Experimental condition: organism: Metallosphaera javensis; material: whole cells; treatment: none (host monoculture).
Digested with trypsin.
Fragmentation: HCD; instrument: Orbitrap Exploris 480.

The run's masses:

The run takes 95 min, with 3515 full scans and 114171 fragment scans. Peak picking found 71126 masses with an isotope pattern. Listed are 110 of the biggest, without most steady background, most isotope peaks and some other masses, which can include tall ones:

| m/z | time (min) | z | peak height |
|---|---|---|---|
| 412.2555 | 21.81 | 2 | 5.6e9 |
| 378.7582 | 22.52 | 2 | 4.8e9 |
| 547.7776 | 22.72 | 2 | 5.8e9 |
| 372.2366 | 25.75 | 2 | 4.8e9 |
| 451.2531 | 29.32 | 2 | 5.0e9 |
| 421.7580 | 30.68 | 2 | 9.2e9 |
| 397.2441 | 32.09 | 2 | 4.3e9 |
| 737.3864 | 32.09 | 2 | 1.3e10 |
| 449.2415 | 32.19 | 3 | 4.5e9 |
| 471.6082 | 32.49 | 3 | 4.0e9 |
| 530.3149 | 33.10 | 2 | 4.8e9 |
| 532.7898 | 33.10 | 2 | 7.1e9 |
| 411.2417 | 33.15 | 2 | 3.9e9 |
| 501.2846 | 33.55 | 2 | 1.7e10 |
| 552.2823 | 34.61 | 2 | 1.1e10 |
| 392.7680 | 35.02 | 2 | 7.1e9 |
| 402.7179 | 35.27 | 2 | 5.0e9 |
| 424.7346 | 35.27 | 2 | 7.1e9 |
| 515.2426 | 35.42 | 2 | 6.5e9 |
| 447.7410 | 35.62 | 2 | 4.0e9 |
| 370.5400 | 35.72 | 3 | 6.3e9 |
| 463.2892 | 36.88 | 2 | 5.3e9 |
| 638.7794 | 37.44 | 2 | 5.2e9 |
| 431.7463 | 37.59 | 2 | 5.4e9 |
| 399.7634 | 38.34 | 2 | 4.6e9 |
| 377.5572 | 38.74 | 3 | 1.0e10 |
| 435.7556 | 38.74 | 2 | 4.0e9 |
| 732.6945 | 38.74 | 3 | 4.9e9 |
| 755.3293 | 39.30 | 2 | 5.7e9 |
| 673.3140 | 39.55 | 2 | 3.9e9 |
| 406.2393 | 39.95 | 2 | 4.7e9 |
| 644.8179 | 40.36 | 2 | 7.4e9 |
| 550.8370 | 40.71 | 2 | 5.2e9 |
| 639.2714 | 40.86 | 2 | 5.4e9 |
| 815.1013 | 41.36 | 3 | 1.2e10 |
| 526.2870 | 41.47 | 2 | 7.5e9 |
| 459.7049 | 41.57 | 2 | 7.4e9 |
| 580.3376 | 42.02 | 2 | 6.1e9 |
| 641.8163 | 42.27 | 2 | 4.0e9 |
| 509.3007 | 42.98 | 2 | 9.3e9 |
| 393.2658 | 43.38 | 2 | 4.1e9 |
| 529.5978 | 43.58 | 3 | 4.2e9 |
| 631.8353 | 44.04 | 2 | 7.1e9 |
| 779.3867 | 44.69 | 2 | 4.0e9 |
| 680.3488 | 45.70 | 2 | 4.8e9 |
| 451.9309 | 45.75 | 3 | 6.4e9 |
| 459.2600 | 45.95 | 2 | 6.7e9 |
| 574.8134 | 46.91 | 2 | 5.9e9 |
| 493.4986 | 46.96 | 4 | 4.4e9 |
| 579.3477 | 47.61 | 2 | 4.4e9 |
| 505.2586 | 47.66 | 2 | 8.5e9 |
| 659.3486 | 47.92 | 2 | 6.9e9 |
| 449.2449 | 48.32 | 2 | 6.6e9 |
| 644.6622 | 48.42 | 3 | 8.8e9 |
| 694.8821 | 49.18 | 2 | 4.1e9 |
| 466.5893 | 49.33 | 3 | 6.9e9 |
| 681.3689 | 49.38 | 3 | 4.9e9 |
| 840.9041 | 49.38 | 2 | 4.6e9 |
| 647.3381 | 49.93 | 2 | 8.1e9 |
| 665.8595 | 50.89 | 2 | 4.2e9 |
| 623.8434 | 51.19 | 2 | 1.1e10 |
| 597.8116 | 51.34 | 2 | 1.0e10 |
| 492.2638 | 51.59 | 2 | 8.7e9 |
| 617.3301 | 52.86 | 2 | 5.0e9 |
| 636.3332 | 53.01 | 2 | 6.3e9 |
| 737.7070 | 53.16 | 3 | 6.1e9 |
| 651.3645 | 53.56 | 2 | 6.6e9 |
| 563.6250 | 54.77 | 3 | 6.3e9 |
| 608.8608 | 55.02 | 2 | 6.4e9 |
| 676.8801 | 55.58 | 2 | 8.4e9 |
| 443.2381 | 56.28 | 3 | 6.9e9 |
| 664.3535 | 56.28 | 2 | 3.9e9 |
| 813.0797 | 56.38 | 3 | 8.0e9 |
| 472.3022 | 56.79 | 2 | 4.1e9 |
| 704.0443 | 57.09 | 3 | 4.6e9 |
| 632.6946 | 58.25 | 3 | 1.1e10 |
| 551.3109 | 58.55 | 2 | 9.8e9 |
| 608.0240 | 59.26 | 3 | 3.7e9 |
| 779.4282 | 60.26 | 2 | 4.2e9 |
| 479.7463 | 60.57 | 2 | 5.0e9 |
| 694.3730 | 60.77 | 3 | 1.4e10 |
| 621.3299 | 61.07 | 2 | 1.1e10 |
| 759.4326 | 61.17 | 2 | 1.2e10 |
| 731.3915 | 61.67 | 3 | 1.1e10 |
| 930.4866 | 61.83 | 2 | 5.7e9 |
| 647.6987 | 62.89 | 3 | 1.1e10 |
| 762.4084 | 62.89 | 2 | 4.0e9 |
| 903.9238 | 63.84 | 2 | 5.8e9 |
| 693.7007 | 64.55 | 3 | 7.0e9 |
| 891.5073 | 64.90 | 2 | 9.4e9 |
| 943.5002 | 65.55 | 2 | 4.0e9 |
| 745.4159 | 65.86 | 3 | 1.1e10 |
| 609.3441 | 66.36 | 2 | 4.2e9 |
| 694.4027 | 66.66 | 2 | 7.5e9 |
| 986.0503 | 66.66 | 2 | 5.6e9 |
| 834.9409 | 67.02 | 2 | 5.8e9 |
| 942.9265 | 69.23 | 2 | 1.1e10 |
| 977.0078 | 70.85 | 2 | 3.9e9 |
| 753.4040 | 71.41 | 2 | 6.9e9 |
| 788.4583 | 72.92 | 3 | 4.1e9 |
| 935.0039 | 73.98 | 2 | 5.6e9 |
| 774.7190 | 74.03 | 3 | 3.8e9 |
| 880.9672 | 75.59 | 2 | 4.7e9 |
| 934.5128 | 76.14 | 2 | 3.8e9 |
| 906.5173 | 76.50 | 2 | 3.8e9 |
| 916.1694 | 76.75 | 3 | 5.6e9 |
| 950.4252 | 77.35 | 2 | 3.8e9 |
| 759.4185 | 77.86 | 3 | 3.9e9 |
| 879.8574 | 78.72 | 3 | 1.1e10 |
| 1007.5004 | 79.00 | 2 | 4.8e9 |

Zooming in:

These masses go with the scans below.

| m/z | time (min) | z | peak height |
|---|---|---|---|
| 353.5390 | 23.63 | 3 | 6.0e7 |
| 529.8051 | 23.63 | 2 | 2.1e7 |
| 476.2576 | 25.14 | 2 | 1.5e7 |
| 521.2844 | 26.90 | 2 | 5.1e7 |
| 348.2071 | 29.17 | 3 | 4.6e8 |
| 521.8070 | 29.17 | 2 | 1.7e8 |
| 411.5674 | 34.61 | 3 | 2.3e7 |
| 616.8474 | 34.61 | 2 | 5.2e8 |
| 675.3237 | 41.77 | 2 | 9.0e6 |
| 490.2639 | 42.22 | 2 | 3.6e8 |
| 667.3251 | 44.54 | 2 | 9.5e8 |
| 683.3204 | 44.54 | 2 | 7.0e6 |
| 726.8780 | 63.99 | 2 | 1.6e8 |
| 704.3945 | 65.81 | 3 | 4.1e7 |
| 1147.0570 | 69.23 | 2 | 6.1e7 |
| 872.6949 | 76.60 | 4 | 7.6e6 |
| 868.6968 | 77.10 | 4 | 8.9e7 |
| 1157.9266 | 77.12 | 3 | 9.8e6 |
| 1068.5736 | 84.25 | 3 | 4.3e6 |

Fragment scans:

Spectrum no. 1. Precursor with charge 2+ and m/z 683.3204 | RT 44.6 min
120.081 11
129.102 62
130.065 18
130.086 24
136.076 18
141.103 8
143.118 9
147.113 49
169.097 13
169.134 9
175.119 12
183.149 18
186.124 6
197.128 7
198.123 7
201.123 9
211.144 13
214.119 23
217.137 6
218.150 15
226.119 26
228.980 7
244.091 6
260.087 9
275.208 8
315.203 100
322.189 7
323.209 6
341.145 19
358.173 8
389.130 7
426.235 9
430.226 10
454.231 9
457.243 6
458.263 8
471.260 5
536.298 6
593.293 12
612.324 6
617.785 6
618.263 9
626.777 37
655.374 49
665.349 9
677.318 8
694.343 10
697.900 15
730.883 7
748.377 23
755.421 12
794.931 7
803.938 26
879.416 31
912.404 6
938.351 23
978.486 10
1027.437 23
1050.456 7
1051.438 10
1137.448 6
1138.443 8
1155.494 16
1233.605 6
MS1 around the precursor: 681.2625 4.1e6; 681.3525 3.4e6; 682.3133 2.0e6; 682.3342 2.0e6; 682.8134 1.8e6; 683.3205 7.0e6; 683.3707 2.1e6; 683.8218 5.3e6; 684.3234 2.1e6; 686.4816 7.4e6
Peak annotations:
129.10	y1-H2O
130.09	y1-NH3
136.08	Y immonium
141.10	internal PA-CO
147.11	y1
169.10	internal PA
183.15	a2
198.12	internal PQ-CO
201.12	y2-NH3
211.14	b2
218.15	y2
226.12	internal PQ
244.09	internal QD
315.20	y3
341.15	internal PQD
426.24	a4
430.23	y4
454.23	b4
593.29	y5
618.26	y10-NH3(2+)
626.78	y10(2+)
677.32	y6-NH3
694.34	y6
912.40	y7
1027.44	y8
1051.44	b8
1155.49	y9
First choice: LPQDW[Dioxidation]TYDPAK, probability 90%

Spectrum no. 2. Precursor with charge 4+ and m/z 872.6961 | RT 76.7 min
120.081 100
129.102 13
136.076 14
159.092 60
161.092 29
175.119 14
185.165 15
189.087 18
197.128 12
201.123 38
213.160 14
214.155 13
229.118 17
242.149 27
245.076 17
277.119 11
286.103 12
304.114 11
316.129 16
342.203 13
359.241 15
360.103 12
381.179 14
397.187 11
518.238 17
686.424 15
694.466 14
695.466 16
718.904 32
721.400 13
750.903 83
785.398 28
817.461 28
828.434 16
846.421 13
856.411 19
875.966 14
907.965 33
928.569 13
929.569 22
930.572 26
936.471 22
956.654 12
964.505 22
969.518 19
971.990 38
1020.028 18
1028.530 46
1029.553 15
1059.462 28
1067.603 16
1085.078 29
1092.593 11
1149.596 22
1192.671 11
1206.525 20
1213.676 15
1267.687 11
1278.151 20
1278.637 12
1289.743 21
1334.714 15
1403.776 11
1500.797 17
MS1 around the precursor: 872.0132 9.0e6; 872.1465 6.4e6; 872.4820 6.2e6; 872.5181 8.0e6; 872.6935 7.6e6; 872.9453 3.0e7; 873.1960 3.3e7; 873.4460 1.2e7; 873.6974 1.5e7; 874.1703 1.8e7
Peak annotations:
120.08	F immonium
129.10	y1-H2O
159.09	W immonium
201.12	a2
214.16	internal IQ-CO
229.12	b2
242.15	internal IQ
277.12	internal EF
316.13	internal WE
381.18	y3
397.19	b3-H2O
518.24	y4
718.90	y14-CH4SO(2+)
721.40	y7-CH4SO
750.90	y14(2+)
785.40	y7
875.97	y17-CH4SO(2+)
907.97	y17(2+)
964.51	y18(2+)
969.52	y9
1020.03	y19-NH3(2+)
1028.53	y19(2+)
1059.46	b9
1085.08	y20(2+)
1206.53	b10
1500.80	y14
First choice: EVWETDLGEFLIQLANEPPSHIIAPAVHM[Oxidation]SK, probability 90%

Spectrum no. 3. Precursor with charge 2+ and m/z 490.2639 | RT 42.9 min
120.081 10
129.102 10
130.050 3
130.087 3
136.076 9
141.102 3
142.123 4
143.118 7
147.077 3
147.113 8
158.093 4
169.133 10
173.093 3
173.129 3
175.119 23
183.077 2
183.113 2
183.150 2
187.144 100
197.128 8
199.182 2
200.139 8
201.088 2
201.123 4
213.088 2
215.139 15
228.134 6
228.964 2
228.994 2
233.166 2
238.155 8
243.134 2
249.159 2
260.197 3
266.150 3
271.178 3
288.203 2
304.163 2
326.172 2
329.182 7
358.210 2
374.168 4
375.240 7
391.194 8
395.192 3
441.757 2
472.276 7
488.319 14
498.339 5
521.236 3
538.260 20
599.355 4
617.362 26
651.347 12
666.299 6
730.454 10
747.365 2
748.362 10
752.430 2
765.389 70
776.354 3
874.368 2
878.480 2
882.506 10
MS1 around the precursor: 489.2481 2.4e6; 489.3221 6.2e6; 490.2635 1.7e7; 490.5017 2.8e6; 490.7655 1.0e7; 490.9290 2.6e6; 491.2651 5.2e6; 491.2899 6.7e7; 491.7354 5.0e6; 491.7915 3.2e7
Peak annotations:
120.08	F immonium
158.09	y1-NH3
175.12	y1
187.14	a2
197.13	b2-H2O
200.14	internal IN-CO
215.14	b2
228.13	internal IN
304.16	y2
329.18	b3
374.17	y3-NH3
391.19	y3
521.24	y4-NH3
538.26	y4
651.35	y5
748.36	y6-NH3
765.39	y6
878.48	y7
First choice: TINLFSER, probability 99%

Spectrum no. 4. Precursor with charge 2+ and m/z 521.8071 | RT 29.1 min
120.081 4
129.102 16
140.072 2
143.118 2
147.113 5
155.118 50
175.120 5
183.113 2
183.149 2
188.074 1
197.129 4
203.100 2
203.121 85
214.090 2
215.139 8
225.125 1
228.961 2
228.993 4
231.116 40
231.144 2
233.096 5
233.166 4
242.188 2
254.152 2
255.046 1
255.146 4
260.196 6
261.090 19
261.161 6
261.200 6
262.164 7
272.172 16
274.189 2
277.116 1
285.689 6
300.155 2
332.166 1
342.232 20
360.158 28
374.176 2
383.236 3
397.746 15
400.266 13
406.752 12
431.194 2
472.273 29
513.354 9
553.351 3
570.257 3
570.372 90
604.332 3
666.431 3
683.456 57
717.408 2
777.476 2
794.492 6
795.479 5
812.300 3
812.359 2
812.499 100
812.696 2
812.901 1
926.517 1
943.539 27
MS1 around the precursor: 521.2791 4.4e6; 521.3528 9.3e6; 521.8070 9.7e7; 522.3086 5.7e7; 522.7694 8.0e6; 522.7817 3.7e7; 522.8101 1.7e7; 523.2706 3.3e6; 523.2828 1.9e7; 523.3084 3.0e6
Peak annotations:
175.12	y1
203.12	a2
231.12	b2
233.10	internal ME-CO
242.19	internal LK
255.15	y2-NH3
261.09	internal ME
272.17	y2
285.69	y5(2+)
300.16	internal EIG
332.17	a3
342.23	y6(2+)
360.16	b3
374.18	internal MEI
383.24	y3-NH3
397.75	y7-H2O(2+)
400.27	y3
406.75	y7(2+)
431.19	internal MEIG
472.27	y8(2+)
513.35	y4
553.35	y5-NH3
570.37	y5
666.43	y6-NH3
683.46	y6
794.49	y7-H2O
795.48	y7-NH3
812.50	y7
926.52	y8-NH3
943.54	y8
First choice: VMEIGLKPR, probability 99%

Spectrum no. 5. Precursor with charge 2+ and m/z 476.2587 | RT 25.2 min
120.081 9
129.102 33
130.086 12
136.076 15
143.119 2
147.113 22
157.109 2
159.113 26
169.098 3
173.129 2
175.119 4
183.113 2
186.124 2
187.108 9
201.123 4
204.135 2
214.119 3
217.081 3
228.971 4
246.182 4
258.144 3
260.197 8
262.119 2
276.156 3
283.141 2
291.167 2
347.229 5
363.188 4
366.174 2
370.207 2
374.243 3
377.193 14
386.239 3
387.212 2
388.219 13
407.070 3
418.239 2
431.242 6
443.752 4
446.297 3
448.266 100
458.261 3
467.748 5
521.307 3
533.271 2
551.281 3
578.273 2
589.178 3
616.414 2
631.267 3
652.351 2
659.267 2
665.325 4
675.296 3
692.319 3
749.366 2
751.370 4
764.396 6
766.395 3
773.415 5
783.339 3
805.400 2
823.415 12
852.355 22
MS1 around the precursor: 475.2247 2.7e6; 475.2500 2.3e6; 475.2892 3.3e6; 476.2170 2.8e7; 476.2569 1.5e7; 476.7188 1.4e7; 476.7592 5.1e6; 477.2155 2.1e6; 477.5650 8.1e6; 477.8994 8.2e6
Peak annotations:
120.08	F immonium
129.10	y1-H2O
130.09	y1-NH3
147.11	y1
169.10	b2-NH3
186.12	b2
260.20	y2
283.14	b3-NH3
374.24	y3
467.75	precursor-NH3(2+)
521.31	y4
578.27	b5
652.35	y5
675.30	b6-NH3
692.32	b6
749.37	y6-NH3
766.40	y6
805.40	b7
823.42	y7
First choice: KGNMFNLK, probability 99%

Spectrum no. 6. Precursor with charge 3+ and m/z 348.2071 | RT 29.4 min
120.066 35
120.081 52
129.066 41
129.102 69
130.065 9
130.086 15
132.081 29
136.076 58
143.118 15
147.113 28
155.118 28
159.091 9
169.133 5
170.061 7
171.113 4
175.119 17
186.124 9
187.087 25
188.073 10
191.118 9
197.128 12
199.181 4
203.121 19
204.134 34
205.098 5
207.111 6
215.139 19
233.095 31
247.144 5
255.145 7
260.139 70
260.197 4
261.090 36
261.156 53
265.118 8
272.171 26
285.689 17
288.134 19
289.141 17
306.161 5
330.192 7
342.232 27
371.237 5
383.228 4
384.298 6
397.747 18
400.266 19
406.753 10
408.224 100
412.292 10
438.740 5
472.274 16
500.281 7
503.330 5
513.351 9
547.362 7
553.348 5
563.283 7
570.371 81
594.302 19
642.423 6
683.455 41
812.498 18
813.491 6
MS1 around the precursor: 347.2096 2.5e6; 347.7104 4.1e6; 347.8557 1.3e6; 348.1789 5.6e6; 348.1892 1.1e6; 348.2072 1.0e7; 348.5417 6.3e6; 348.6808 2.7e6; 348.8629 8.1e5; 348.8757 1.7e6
The same neutral mass as scan 4, at another charge and at about the same time. The peaks in common include scan 4's y4, y5, y5(2+), y6, y6(2+), y7, y7(2+) and y8(2+).
Peak annotations:
175.12	y1
203.12	a2
255.15	y2-NH3
272.17	y2
285.69	y5(2+)
342.23	y6(2+)
397.75	y7-H2O(2+)
400.27	y3
406.75	y7(2+)
412.29	internal IGLK
472.27	y8(2+)
513.35	y4
553.35	y5-NH3
570.37	y5
683.46	y6
812.50	y7
First choice: VMEIGLKPR, probability 99%

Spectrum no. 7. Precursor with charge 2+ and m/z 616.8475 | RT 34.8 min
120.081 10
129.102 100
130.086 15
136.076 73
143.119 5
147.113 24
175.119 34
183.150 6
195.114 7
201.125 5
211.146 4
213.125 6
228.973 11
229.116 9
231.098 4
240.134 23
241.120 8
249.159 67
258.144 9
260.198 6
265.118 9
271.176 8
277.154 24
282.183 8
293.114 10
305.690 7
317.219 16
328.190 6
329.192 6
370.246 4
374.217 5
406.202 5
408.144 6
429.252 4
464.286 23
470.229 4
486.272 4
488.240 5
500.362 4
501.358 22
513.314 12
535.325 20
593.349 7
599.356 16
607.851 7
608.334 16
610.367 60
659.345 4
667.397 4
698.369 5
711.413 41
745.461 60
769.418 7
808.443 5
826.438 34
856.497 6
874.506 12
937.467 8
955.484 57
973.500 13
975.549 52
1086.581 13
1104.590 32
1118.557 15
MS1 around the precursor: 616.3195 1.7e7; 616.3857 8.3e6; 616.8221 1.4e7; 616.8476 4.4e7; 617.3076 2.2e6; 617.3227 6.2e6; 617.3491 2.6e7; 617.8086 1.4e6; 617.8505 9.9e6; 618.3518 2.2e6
Peak annotations:
120.08	F immonium
129.10	y1-H2O
130.09	y1-NH3
147.11	y1
240.13	b2-H2O
241.12	b2-NH3
258.14	b2
260.20	y2
282.18	internal PIA
317.22	y3
429.25	internal PIAF
464.29	y4
470.23	b4-H2O
486.27	internal PIAFG
488.24	b4
535.33	y5
599.36	internal PIAFGL
607.85	precursor-H2O(2+)
608.33	precursor-NH3(2+)
698.37	b6
745.46	y7
769.42	b7
856.50	y8-H2O
874.51	y8
955.48	b9-H2O
973.50	b9
975.55	y9
1086.58	b10
1104.59	y10
First choice: KETEPIAFGLK, probability 99%

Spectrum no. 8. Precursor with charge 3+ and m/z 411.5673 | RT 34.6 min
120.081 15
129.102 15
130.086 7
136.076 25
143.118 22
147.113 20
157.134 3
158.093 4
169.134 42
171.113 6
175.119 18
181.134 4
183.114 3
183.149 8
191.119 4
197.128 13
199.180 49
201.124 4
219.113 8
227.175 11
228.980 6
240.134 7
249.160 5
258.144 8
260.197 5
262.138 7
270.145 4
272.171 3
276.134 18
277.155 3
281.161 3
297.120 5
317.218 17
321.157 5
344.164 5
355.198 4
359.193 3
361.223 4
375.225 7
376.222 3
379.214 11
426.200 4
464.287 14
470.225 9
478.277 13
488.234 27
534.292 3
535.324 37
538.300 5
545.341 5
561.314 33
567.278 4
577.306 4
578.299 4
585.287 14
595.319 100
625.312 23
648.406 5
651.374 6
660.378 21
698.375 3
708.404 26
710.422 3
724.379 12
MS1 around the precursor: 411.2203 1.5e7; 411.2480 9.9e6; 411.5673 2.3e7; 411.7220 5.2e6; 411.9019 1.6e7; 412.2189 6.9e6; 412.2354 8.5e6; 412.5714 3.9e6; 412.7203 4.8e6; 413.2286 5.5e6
The same neutral mass as scan 7, in a different charge state and at about the same time. Shared peaks include scan 7's b2, b4, b6, y1, y2, y3, y4 and y5.
Peak annotations:
120.08	F immonium
129.10	y1-H2O
130.09	y1-NH3
147.11	y1
240.13	b2-H2O
258.14	b2
260.20	y2
276.13	internal AFG
317.22	y3
359.19	b3
464.29	y4
470.23	b4-H2O
488.23	b4
535.32	y5
567.28	b5-H2O
585.29	b5
648.41	y6
698.38	b6
First choice: KETEPIAFGLK, probability 99%

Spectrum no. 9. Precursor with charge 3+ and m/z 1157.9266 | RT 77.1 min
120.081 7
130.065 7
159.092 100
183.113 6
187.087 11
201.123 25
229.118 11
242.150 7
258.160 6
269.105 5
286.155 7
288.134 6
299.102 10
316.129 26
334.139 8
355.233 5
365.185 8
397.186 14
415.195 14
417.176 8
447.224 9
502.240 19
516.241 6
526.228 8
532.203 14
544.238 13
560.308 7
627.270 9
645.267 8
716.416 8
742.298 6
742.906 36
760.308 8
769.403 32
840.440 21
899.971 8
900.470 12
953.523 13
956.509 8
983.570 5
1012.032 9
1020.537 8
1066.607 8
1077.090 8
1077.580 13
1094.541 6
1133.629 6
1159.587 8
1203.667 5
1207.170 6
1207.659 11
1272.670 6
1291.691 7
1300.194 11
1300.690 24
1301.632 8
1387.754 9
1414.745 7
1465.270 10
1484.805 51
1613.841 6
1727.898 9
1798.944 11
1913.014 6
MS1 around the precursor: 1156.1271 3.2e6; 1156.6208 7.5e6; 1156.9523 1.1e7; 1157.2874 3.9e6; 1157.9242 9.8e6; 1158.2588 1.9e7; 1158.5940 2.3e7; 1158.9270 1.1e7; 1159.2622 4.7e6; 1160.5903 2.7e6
Relative to scan 2, this peptide measures about 16.00 Da lighter. The peaks in common include scan 2's b2. Shifted by that mass: scan 2's y3 to 365.19, y4 to 502.24, y7 to 769.40, y9 to 953.52, y14 to 1484.81.
Peak annotations:
120.08	F immonium
159.09	W immonium
201.12	a2
229.12	b2
242.15	internal IQ
258.16	internal VW-CO
269.11	internal HM
286.16	internal VW
288.13	internal WE-CO
316.13	internal WE
334.14	internal GEF
355.23	internal LIQ
365.19	y3
397.19	b3-H2O
415.20	b3
417.18	internal WET
447.22	internal LGEF
502.24	y4
526.23	b4-H2O
532.20	internal WETD
544.24	b4
627.27	b5-H2O
742.30	b6-H2O
742.91	y14(2+)
760.31	b6
769.40	y7
840.44	y8
899.97	y17(2+)
900.47	y17(2+) isotope
953.52	y9
956.51	y18(2+)
1012.03	y19-NH3(2+)
1020.54	y19(2+)
1066.61	y10
1077.09	y20(2+)
1133.63	y21(2+)
1203.67	y11
1207.17	y22(2+)
1272.67	y12-H2O
1291.69	y24-NH3(2+)
1300.19	y24(2+)
1300.69	y24(2+) isotope
1387.75	y13
1484.81	y14
1613.84	y15
1727.90	y16
1798.94	y17
First choice: EVWETDLGEFLIQLANEPPSHIIAPAVHMSK, probability 99%

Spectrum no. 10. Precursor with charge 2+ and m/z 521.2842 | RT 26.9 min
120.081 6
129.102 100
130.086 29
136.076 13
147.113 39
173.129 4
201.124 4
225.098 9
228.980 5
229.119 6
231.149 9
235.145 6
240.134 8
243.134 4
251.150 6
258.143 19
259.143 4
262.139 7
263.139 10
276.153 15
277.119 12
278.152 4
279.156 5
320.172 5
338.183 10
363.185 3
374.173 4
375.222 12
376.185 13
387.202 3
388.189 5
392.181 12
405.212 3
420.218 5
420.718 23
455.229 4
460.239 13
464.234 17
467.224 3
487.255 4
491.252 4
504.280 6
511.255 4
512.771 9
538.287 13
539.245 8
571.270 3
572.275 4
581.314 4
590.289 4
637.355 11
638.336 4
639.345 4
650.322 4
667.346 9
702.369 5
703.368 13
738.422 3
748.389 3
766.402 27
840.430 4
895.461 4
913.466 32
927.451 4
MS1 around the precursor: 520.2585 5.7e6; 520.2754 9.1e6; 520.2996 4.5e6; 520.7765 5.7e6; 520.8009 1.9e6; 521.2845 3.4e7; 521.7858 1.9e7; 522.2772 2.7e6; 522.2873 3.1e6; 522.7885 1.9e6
Peak annotations:
120.08	F immonium
129.10	y1-H2O
130.09	y1-NH3
136.08	Y immonium
147.11	y1
201.12	internal EV-CO
229.12	internal EV
235.15	internal VY-CO
258.14	y2-H2O
259.14	b2-NH3
263.14	internal VY
276.15	y2
277.12	internal FE
374.17	internal EVY-H2O
375.22	y3
376.19	internal FEV
387.20	b3-H2O
388.19	b3-NH3
392.18	internal EVY
405.21	b3
487.26	b4-NH3
491.25	internal EVYV
504.28	b4
512.77	precursor-NH3(2+)
538.29	y4
637.36	y5
639.35	a5
650.32	b5-NH3
667.35	b5
738.42	a6
766.40	b6
895.46	b7
913.47	y7
First choice: KFEVYVEK, probability 99%

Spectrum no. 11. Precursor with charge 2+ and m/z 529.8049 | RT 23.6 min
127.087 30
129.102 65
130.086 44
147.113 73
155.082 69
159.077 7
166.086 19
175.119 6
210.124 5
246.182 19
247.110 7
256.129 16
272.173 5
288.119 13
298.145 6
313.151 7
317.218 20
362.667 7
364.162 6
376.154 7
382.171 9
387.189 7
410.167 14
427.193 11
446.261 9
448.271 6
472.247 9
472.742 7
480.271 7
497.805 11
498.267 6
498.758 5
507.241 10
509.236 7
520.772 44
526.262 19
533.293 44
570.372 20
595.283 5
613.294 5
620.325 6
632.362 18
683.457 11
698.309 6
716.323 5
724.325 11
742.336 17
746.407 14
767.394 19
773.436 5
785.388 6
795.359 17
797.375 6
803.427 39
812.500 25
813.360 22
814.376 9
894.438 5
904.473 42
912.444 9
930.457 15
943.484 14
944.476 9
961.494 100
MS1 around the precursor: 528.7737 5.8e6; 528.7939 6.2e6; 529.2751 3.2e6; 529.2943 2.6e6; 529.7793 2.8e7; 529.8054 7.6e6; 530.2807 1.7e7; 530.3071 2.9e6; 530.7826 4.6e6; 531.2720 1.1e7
Against scan 4, this peptide measures about 16.00 Da heavier. Shared peaks include that scan's y1, y2, y5, y6 and y7. Shifted by that mass, divided by the ion's charge: that scan's b2 to 247.11, b3 to 376.15, y8(2+) to 480.27.
Peak annotations:
175.12	y1
247.11	b2
272.17	y2
376.15	b3
448.27	y8-CH4SO(2+)
480.27	y8(2+)
497.81	precursor-CH4SO(2+)
570.37	y5
683.46	y6
812.50	y7
First choice: VM[Oxidation]EIGLKPR, probability 90%
Probable second peptide in the scan: KYFITGSDK, charge 2, m/z 529.78; its peaks: y1 147.11, y5 507.24, y6 620.33, y7 767.39, b8 912.44, y8 930.46

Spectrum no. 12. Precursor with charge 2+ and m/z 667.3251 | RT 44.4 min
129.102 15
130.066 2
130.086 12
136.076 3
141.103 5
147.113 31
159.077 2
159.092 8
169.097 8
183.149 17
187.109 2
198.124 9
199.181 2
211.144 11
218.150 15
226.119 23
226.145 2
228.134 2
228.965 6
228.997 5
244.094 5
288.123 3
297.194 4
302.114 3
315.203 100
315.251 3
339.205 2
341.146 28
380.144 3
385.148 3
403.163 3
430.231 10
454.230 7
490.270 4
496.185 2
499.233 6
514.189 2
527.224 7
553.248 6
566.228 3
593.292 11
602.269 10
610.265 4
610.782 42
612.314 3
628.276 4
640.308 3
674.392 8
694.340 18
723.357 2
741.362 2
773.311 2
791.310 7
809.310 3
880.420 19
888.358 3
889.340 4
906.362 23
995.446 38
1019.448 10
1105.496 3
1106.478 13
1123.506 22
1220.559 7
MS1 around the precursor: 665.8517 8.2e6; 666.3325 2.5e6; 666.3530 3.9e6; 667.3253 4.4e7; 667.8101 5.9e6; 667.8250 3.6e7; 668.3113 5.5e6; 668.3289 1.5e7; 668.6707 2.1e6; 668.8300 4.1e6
Against scan 1, this peptide measures about 31.99 Da lighter. Shared peaks include that scan's b2, b4, y1, y2, y3, y4, y5 and y6. Shifted by that mass, divided by the ion's charge: scan 1's b8 to 1019.45, y7 to 880.42, y8 to 995.45, y9 to 1123.51, y10(2+) to 610.78.
Peak annotations:
129.10	y1-H2O
130.09	y1-NH3
136.08	Y immonium
141.10	internal PA-CO
147.11	y1
159.09	W immonium
169.10	internal PA
183.15	a2
198.12	internal PQ-CO
211.14	b2
218.15	y2
226.12	internal PQ
244.09	internal QD
297.19	y3-H2O
302.11	internal DW
315.20	y3
339.21	b3
341.15	internal PQD
380.14	internal TYD
385.15	internal DWT-H2O
403.16	internal DWT
430.23	y4
454.23	b4
527.22	internal PQDW
553.25	y9-H2O(2+)
566.23	internal DWTY
593.29	y5
602.27	y10-NH3(2+)
610.78	y10(2+)
612.31	a5
628.28	internal PQDWT
640.31	b5
694.34	y6
741.36	b6
880.42	y7
995.45	y8
1019.45	b8
1105.50	y9-H2O
1106.48	y9-NH3
1123.51	y9
1220.56	y10
First choice: LPQDWTYDPAK, probability 99%

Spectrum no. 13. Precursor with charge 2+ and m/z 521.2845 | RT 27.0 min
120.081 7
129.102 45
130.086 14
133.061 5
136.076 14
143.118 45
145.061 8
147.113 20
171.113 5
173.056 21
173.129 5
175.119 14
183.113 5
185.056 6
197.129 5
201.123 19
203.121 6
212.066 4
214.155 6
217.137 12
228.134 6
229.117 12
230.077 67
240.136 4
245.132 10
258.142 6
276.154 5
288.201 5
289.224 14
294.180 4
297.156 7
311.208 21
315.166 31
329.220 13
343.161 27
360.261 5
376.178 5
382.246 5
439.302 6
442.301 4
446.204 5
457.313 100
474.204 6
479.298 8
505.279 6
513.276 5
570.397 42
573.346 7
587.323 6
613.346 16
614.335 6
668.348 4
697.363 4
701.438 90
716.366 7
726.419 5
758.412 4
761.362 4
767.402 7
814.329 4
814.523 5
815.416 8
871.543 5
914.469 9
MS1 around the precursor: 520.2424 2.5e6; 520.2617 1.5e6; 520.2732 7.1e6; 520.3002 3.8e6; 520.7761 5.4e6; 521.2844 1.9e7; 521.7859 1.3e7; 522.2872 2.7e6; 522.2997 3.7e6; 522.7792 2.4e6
Peak annotations:
120.08	F immonium
129.10	y1-H2O
130.09	y1-NH3
136.08	Y immonium
147.11	y1
258.14	y2-H2O
276.15	y2
First choice: KFEVYVEK, probability 90%

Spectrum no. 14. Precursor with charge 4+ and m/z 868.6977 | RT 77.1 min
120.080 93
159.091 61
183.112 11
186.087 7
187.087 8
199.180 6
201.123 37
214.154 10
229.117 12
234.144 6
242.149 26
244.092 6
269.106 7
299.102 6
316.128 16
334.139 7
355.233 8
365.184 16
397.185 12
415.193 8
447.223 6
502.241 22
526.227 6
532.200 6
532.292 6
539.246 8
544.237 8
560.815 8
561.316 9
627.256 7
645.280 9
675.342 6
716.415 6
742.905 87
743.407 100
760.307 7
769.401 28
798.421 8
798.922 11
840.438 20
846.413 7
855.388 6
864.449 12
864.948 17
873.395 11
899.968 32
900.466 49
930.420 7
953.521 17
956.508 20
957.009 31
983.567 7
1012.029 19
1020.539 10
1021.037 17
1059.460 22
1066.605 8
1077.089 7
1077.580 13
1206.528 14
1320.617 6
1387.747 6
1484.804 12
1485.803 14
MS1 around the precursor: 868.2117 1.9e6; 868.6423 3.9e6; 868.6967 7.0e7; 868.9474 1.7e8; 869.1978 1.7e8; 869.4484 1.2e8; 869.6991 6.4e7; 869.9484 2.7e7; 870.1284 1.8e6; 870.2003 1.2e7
The same neutral mass as scan 9, at another charge and at about the same time. Recurring here: that scan's y10, y13, y14, y14(2+), y17(2+), y18(2+), y19(2+) and y20(2+).
Peak annotations:
120.08	F immonium
159.09	W immonium
186.09	internal AN
201.12	a2
214.15	internal IQ-CO
229.12	b2
234.14	y2
242.15	internal IQ
244.09	internal NE
269.11	internal HM
316.13	internal WE
334.14	internal GEF
355.23	internal LIQ
365.18	y3
397.19	b3-H2O
415.19	b3
447.22	internal LGEF
502.24	y4
526.23	b4-H2O
532.20	internal WETD
544.24	b4
645.28	b5
742.91	y14(2+)
743.41	y14(2+) isotope
760.31	b6
769.40	y7
798.42	y15-H2O(2+)
798.92	y15-NH3(2+)
840.44	y8
855.39	b7-H2O
864.45	y16(2+)
864.95	y16(2+) isotope
873.40	b7
899.97	y17(2+)
900.47	y17(2+) isotope
930.42	b8
953.52	y9
956.51	y18(2+)
957.01	y18(2+) isotope
1012.03	y19-NH3(2+)
1020.54	y19(2+)
1021.04	y19(2+) isotope
1059.46	b9
1066.61	y10
1077.09	y20(2+)
1206.53	b10
1387.75	y13
1484.80	y14
1485.80	y14 isotope
First choice: EVWETDLGEFLIQLANEPPSHIIAPAVHMSK, probability 99%

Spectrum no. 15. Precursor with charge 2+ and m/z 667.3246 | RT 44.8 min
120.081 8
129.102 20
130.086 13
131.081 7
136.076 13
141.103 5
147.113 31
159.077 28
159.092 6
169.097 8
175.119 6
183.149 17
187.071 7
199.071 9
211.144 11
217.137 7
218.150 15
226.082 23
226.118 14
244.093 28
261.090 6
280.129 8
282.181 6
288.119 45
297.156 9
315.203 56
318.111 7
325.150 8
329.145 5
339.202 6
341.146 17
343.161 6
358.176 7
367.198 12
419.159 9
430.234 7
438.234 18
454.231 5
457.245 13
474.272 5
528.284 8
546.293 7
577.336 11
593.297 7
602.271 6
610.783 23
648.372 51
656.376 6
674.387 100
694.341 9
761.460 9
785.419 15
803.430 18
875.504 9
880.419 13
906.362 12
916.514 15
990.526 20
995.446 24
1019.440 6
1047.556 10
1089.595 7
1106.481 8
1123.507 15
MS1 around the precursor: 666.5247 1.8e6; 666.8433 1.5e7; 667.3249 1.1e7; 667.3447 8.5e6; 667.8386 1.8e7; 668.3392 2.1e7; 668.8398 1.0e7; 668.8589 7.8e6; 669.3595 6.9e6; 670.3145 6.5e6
Same precursor as scan 12 and at about the same time. Recurring here: scan 12's y3, y4, y5, y6, y7, y8, y9 and y10(2+).
Peak annotations:
129.10	y1-H2O
130.09	y1-NH3
136.08	Y immonium
147.11	y1
159.09	W immonium
183.15	a2
211.14	b2
218.15	y2
315.20	y3
339.20	b3
341.15	internal PQD
430.23	y4
454.23	b4
593.30	y5
602.27	y10-NH3(2+)
610.78	y10(2+)
694.34	y6
880.42	y7
995.45	y8
1019.44	b8
1106.48	y9-NH3
1123.51	y9
First choice: LPQDWTYDPAK, probability 99%

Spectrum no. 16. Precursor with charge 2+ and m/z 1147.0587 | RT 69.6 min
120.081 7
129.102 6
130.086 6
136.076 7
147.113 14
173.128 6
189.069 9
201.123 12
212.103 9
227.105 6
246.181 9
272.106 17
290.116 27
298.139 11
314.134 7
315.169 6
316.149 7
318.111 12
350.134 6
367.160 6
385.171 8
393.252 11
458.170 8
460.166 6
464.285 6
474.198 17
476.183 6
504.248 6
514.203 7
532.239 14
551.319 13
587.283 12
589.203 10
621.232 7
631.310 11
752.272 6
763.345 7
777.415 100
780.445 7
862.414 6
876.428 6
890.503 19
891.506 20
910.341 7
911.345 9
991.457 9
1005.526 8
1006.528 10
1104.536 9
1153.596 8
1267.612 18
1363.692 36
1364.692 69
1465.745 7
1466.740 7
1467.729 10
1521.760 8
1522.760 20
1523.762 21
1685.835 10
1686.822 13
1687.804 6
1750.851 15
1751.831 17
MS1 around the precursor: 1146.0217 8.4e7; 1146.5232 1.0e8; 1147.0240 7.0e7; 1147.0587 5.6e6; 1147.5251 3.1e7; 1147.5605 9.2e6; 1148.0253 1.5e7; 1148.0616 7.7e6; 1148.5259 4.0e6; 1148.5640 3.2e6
Peak annotations:
129.10	y1-H2O
130.09	y1-NH3
136.08	Y immonium
147.11	y1
201.12	a2
298.14	b3-H2O
316.15	b3
763.35	y7
862.41	y8
991.46	y9
1104.54	y10
1267.61	y11
1467.73	y13
1750.85	y16
First choice: EVSLNPGESIYLEVDEDGSLK, probability 90%
Probable second peptide in the scan: MGTMGEYGTPNFDIPESAFVK, charge 2, m/z 1146.02; its peaks: b2 189.07, y2 246.18, b3 290.12, y3 393.25, y4 464.29, y5 551.32, y7 777.42, y8 890.50, y9 1005.53, y12 1363.69, y14 1521.76

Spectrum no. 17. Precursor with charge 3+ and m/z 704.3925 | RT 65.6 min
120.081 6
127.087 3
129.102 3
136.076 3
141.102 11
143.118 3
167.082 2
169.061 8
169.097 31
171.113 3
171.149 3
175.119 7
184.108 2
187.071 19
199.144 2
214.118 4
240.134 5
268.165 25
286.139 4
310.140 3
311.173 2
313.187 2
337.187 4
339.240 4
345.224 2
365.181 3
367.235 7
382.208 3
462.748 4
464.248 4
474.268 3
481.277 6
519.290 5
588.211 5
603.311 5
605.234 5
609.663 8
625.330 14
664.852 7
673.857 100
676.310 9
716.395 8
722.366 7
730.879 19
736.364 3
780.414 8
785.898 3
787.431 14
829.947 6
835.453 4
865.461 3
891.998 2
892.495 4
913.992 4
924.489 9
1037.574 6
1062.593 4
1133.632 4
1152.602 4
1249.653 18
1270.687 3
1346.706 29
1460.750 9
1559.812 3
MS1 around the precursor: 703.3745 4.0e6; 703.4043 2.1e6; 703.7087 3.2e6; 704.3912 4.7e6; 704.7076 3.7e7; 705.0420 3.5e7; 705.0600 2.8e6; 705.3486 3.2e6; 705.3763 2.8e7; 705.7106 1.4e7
Peak annotations:
120.08	F immonium
175.12	y1
311.17	b3-H2O
481.28	b5-H2O
835.45	y16(2+)
892.00	y17(2+)
892.50	y7
1062.59	y9
1133.63	y10
1270.69	y11
First choice: ISQIGGTALHAGIINFLTER, probability 90%

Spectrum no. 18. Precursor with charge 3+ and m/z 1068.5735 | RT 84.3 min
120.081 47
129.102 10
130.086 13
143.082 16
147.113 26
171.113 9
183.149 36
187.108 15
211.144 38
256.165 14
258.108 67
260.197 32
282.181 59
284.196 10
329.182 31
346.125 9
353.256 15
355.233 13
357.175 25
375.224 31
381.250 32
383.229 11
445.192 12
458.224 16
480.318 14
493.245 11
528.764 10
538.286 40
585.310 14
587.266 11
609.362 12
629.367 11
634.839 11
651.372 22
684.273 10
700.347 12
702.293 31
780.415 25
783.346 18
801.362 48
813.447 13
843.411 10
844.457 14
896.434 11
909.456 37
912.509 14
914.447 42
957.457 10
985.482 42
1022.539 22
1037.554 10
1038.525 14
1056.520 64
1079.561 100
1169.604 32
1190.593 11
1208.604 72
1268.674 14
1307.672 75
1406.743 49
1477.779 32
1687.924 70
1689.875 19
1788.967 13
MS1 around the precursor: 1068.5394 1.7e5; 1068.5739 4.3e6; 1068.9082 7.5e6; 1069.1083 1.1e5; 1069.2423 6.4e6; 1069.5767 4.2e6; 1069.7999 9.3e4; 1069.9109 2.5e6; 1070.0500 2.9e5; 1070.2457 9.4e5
Peak annotations:
120.08	F immonium
129.10	y1-H2O
130.09	y1-NH3
143.08	b2
147.11	y1
171.11	internal AV
183.15	internal PL-CO
211.14	internal PL
256.17	internal IAA
258.11	b3
260.20	y2
282.18	internal PLA
284.20	internal VIA
329.18	a4
346.13	internal TED
355.23	internal VIAA
357.18	b4
375.22	y3
381.25	internal PLAV
383.23	internal TPLA
445.19	internal DVTE
458.22	b5
480.32	internal PLAVV
538.29	y4
587.27	b6
609.36	internal PLAVVE
651.37	y5
702.29	b7
780.42	y6
783.35	b8-H2O
801.36	b8
844.46	y15(2+)
896.43	b9-H2O
909.46	y7
914.45	b9
985.48	b10
1022.54	y8
1056.52	b11
1079.56	y9
1169.60	b12
1190.59	y10-H2O
1208.60	y10
1268.67	b13
1307.67	y11
1406.74	y12
1477.78	y13
1687.92	y15
1788.97	y16
First choice: AADVTEDVIAALVFTPLAVVEGIEELYDLK, probability 99%

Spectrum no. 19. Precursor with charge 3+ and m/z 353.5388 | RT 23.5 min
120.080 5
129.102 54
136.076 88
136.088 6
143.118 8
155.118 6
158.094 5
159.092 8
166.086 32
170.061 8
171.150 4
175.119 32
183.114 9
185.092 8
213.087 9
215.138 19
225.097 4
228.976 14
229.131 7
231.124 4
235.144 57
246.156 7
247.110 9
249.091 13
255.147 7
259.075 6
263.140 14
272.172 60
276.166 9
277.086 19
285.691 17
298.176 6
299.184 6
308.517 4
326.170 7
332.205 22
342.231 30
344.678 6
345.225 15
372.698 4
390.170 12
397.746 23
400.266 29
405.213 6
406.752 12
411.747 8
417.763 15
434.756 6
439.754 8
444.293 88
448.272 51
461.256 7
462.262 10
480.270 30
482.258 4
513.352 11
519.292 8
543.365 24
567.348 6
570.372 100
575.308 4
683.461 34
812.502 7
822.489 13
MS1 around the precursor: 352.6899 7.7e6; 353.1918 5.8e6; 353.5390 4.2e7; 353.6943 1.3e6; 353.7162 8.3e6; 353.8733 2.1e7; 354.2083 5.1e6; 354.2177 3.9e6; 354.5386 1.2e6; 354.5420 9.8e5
The same neutral mass as scan 11, in a different charge state and at about the same time. The peaks in common include that scan's b2, y1, y2, y5, y6, y7 and y8(2+).
Peak annotations:
158.09	y1-NH3
175.12	y1
183.11	b2-CH4SO
247.11	b2
255.15	y2-NH3
272.17	y2
285.69	y5(2+)
332.21	precursor-CH4SO(3+)
342.23	y6(2+)
390.17	internal M[Oxidation]EI
397.75	y7-H2O(2+)
400.27	y3
406.75	y7(2+)
448.27	y8-CH4SO(2+)
480.27	y8(2+)
482.26	b5-CH4SO
513.35	y4
570.37	y5
683.46	y6
812.50	y7
First choice: VM[Oxidation]EIGLKPR, probability 99%

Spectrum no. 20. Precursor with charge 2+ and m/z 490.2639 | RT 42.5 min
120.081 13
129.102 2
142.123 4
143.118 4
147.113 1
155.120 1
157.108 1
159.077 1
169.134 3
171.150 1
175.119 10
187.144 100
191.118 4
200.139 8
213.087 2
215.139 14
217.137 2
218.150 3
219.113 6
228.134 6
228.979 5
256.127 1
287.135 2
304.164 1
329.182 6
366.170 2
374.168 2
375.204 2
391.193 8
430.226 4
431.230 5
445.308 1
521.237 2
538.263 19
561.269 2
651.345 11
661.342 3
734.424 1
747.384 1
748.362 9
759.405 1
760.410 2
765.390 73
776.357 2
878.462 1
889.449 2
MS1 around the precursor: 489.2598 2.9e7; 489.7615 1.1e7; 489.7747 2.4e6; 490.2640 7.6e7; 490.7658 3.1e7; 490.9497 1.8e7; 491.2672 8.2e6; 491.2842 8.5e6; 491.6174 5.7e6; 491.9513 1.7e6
Same precursor as scan 3 and at about the same time. The peaks in common include scan 3's b2, b3, y1, y2, y3, y4, y5 and y6.
Peak annotations:
120.08	F immonium
157.11	y1-H2O
175.12	y1
187.14	a2
200.14	internal IN-CO
215.14	b2
228.13	internal IN
287.14	y2-NH3
304.16	y2
329.18	b3
374.17	y3-NH3
375.20	internal NLF
391.19	y3
431.23	y7-NH3(2+)
521.24	y4-NH3
538.26	y4
651.35	y5
747.38	y6-H2O
748.36	y6-NH3
765.39	y6
First choice: TINLFSER, probability 99%

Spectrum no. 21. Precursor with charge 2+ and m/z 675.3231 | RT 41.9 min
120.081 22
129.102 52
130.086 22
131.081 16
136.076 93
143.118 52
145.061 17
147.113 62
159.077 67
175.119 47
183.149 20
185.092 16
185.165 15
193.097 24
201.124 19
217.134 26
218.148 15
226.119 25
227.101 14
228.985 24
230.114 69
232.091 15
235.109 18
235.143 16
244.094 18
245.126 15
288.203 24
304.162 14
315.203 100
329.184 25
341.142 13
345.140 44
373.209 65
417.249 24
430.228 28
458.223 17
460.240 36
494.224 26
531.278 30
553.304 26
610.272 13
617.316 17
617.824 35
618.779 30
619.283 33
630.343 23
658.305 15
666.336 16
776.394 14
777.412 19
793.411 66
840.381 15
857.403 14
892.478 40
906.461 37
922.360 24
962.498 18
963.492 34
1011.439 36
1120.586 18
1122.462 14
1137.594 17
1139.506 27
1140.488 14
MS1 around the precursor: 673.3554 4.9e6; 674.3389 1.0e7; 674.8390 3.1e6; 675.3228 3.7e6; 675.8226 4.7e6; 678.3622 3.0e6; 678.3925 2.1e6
Compared with scan 12, the neutral mass is about 16.00 Da heavier. Shared peaks include scan 12's y1, y2, y3 and y4. Moved by the same mass, divided by the ion's charge: that scan's y8 to 1011.44, y9 to 1139.51, y10(2+) to 618.78.
Peak annotations:
129.10	y1-H2O
130.09	y1-NH3
136.08	Y immonium
147.11	y1
183.15	a2
201.12	y2-NH3
218.15	y2
315.20	y3
341.14	internal PQD
430.23	y4
610.27	y10-NH3(2+)
618.78	y10(2+)
619.28	y10(2+) isotope
1011.44	y8
1122.46	y9-NH3
1139.51	y9
First choice: LPQDW[Oxidation]TYDPAK, probability 70%

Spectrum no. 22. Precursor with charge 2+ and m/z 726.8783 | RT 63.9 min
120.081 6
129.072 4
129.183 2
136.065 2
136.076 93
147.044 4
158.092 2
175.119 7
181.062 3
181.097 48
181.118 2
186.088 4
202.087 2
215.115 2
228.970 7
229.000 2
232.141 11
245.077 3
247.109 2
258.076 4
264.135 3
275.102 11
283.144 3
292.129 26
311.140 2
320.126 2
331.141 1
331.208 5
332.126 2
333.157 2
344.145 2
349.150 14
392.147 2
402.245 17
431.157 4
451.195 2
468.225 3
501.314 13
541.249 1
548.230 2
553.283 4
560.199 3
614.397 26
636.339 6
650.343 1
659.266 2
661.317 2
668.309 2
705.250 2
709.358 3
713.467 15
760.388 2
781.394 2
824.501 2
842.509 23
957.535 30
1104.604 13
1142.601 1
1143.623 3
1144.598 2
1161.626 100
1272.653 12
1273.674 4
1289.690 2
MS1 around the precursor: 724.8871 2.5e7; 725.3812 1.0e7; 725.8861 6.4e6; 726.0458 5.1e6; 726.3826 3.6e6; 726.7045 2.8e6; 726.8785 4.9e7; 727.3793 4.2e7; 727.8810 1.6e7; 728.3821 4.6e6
Peak annotations:
120.08	F immonium
136.08	Y immonium
158.09	y1-NH3
175.12	y1
186.09	internal QG
215.12	y2-NH3
232.14	y2
245.08	internal DE
264.14	a2
275.10	b2-NH3
292.13	b2
320.13	internal GFD
331.14	b3-H2O
331.21	y3
332.13	b3-NH3
333.16	internal QGF
344.15	internal DEV
349.15	b3
392.15	internal FDE
402.25	y4
501.31	y5
614.40	y6
636.34	y12-H2O(2+)
713.47	y7
824.50	y8-H2O
842.51	y8
957.54	y9
1104.60	y10
1143.62	y11-H2O
1144.60	y11-NH3
1161.63	y11
1272.65	y12-NH3
1289.69	y12
First choice: YQGFDEVLVAVGR, probability 99%

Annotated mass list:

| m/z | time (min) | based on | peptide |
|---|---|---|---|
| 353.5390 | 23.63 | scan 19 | VM[Oxidation]EIGLKPR |
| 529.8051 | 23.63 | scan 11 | VM[Oxidation]EIGLKPR |
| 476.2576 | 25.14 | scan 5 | KGNMFNLK |
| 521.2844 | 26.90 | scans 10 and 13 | KFEVYVEK |
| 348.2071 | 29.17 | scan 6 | VMEIGLKPR |
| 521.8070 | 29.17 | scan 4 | VMEIGLKPR |
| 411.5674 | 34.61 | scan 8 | KETEPIAFGLK |
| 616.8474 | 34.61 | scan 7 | KETEPIAFGLK |
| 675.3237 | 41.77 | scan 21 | LPQDW[Oxidation]TYDPAK (uncertain) |
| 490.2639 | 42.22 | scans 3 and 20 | TINLFSER |
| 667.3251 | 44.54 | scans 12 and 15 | LPQDWTYDPAK |
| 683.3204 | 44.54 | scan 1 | LPQDW[Dioxidation]TYDPAK |
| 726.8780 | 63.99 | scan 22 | YQGFDEVLVAVGR |
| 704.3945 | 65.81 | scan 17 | ISQIGGTALHAGIINFLTER |
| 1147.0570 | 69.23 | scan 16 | EVSLNPGESIYLEVDEDGSLK |
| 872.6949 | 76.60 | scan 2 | EVWETDLGEFLIQLANEPPSHIIAPAVHM[Oxidation]SK |
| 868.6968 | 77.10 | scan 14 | EVWETDLGEFLIQLANEPPSHIIAPAVHMSK |
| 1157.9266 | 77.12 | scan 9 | EVWETDLGEFLIQLANEPPSHIIAPAVHMSK |
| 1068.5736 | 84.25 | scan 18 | AADVTEDVIAALVFTPLAVVEGIEELYDLK |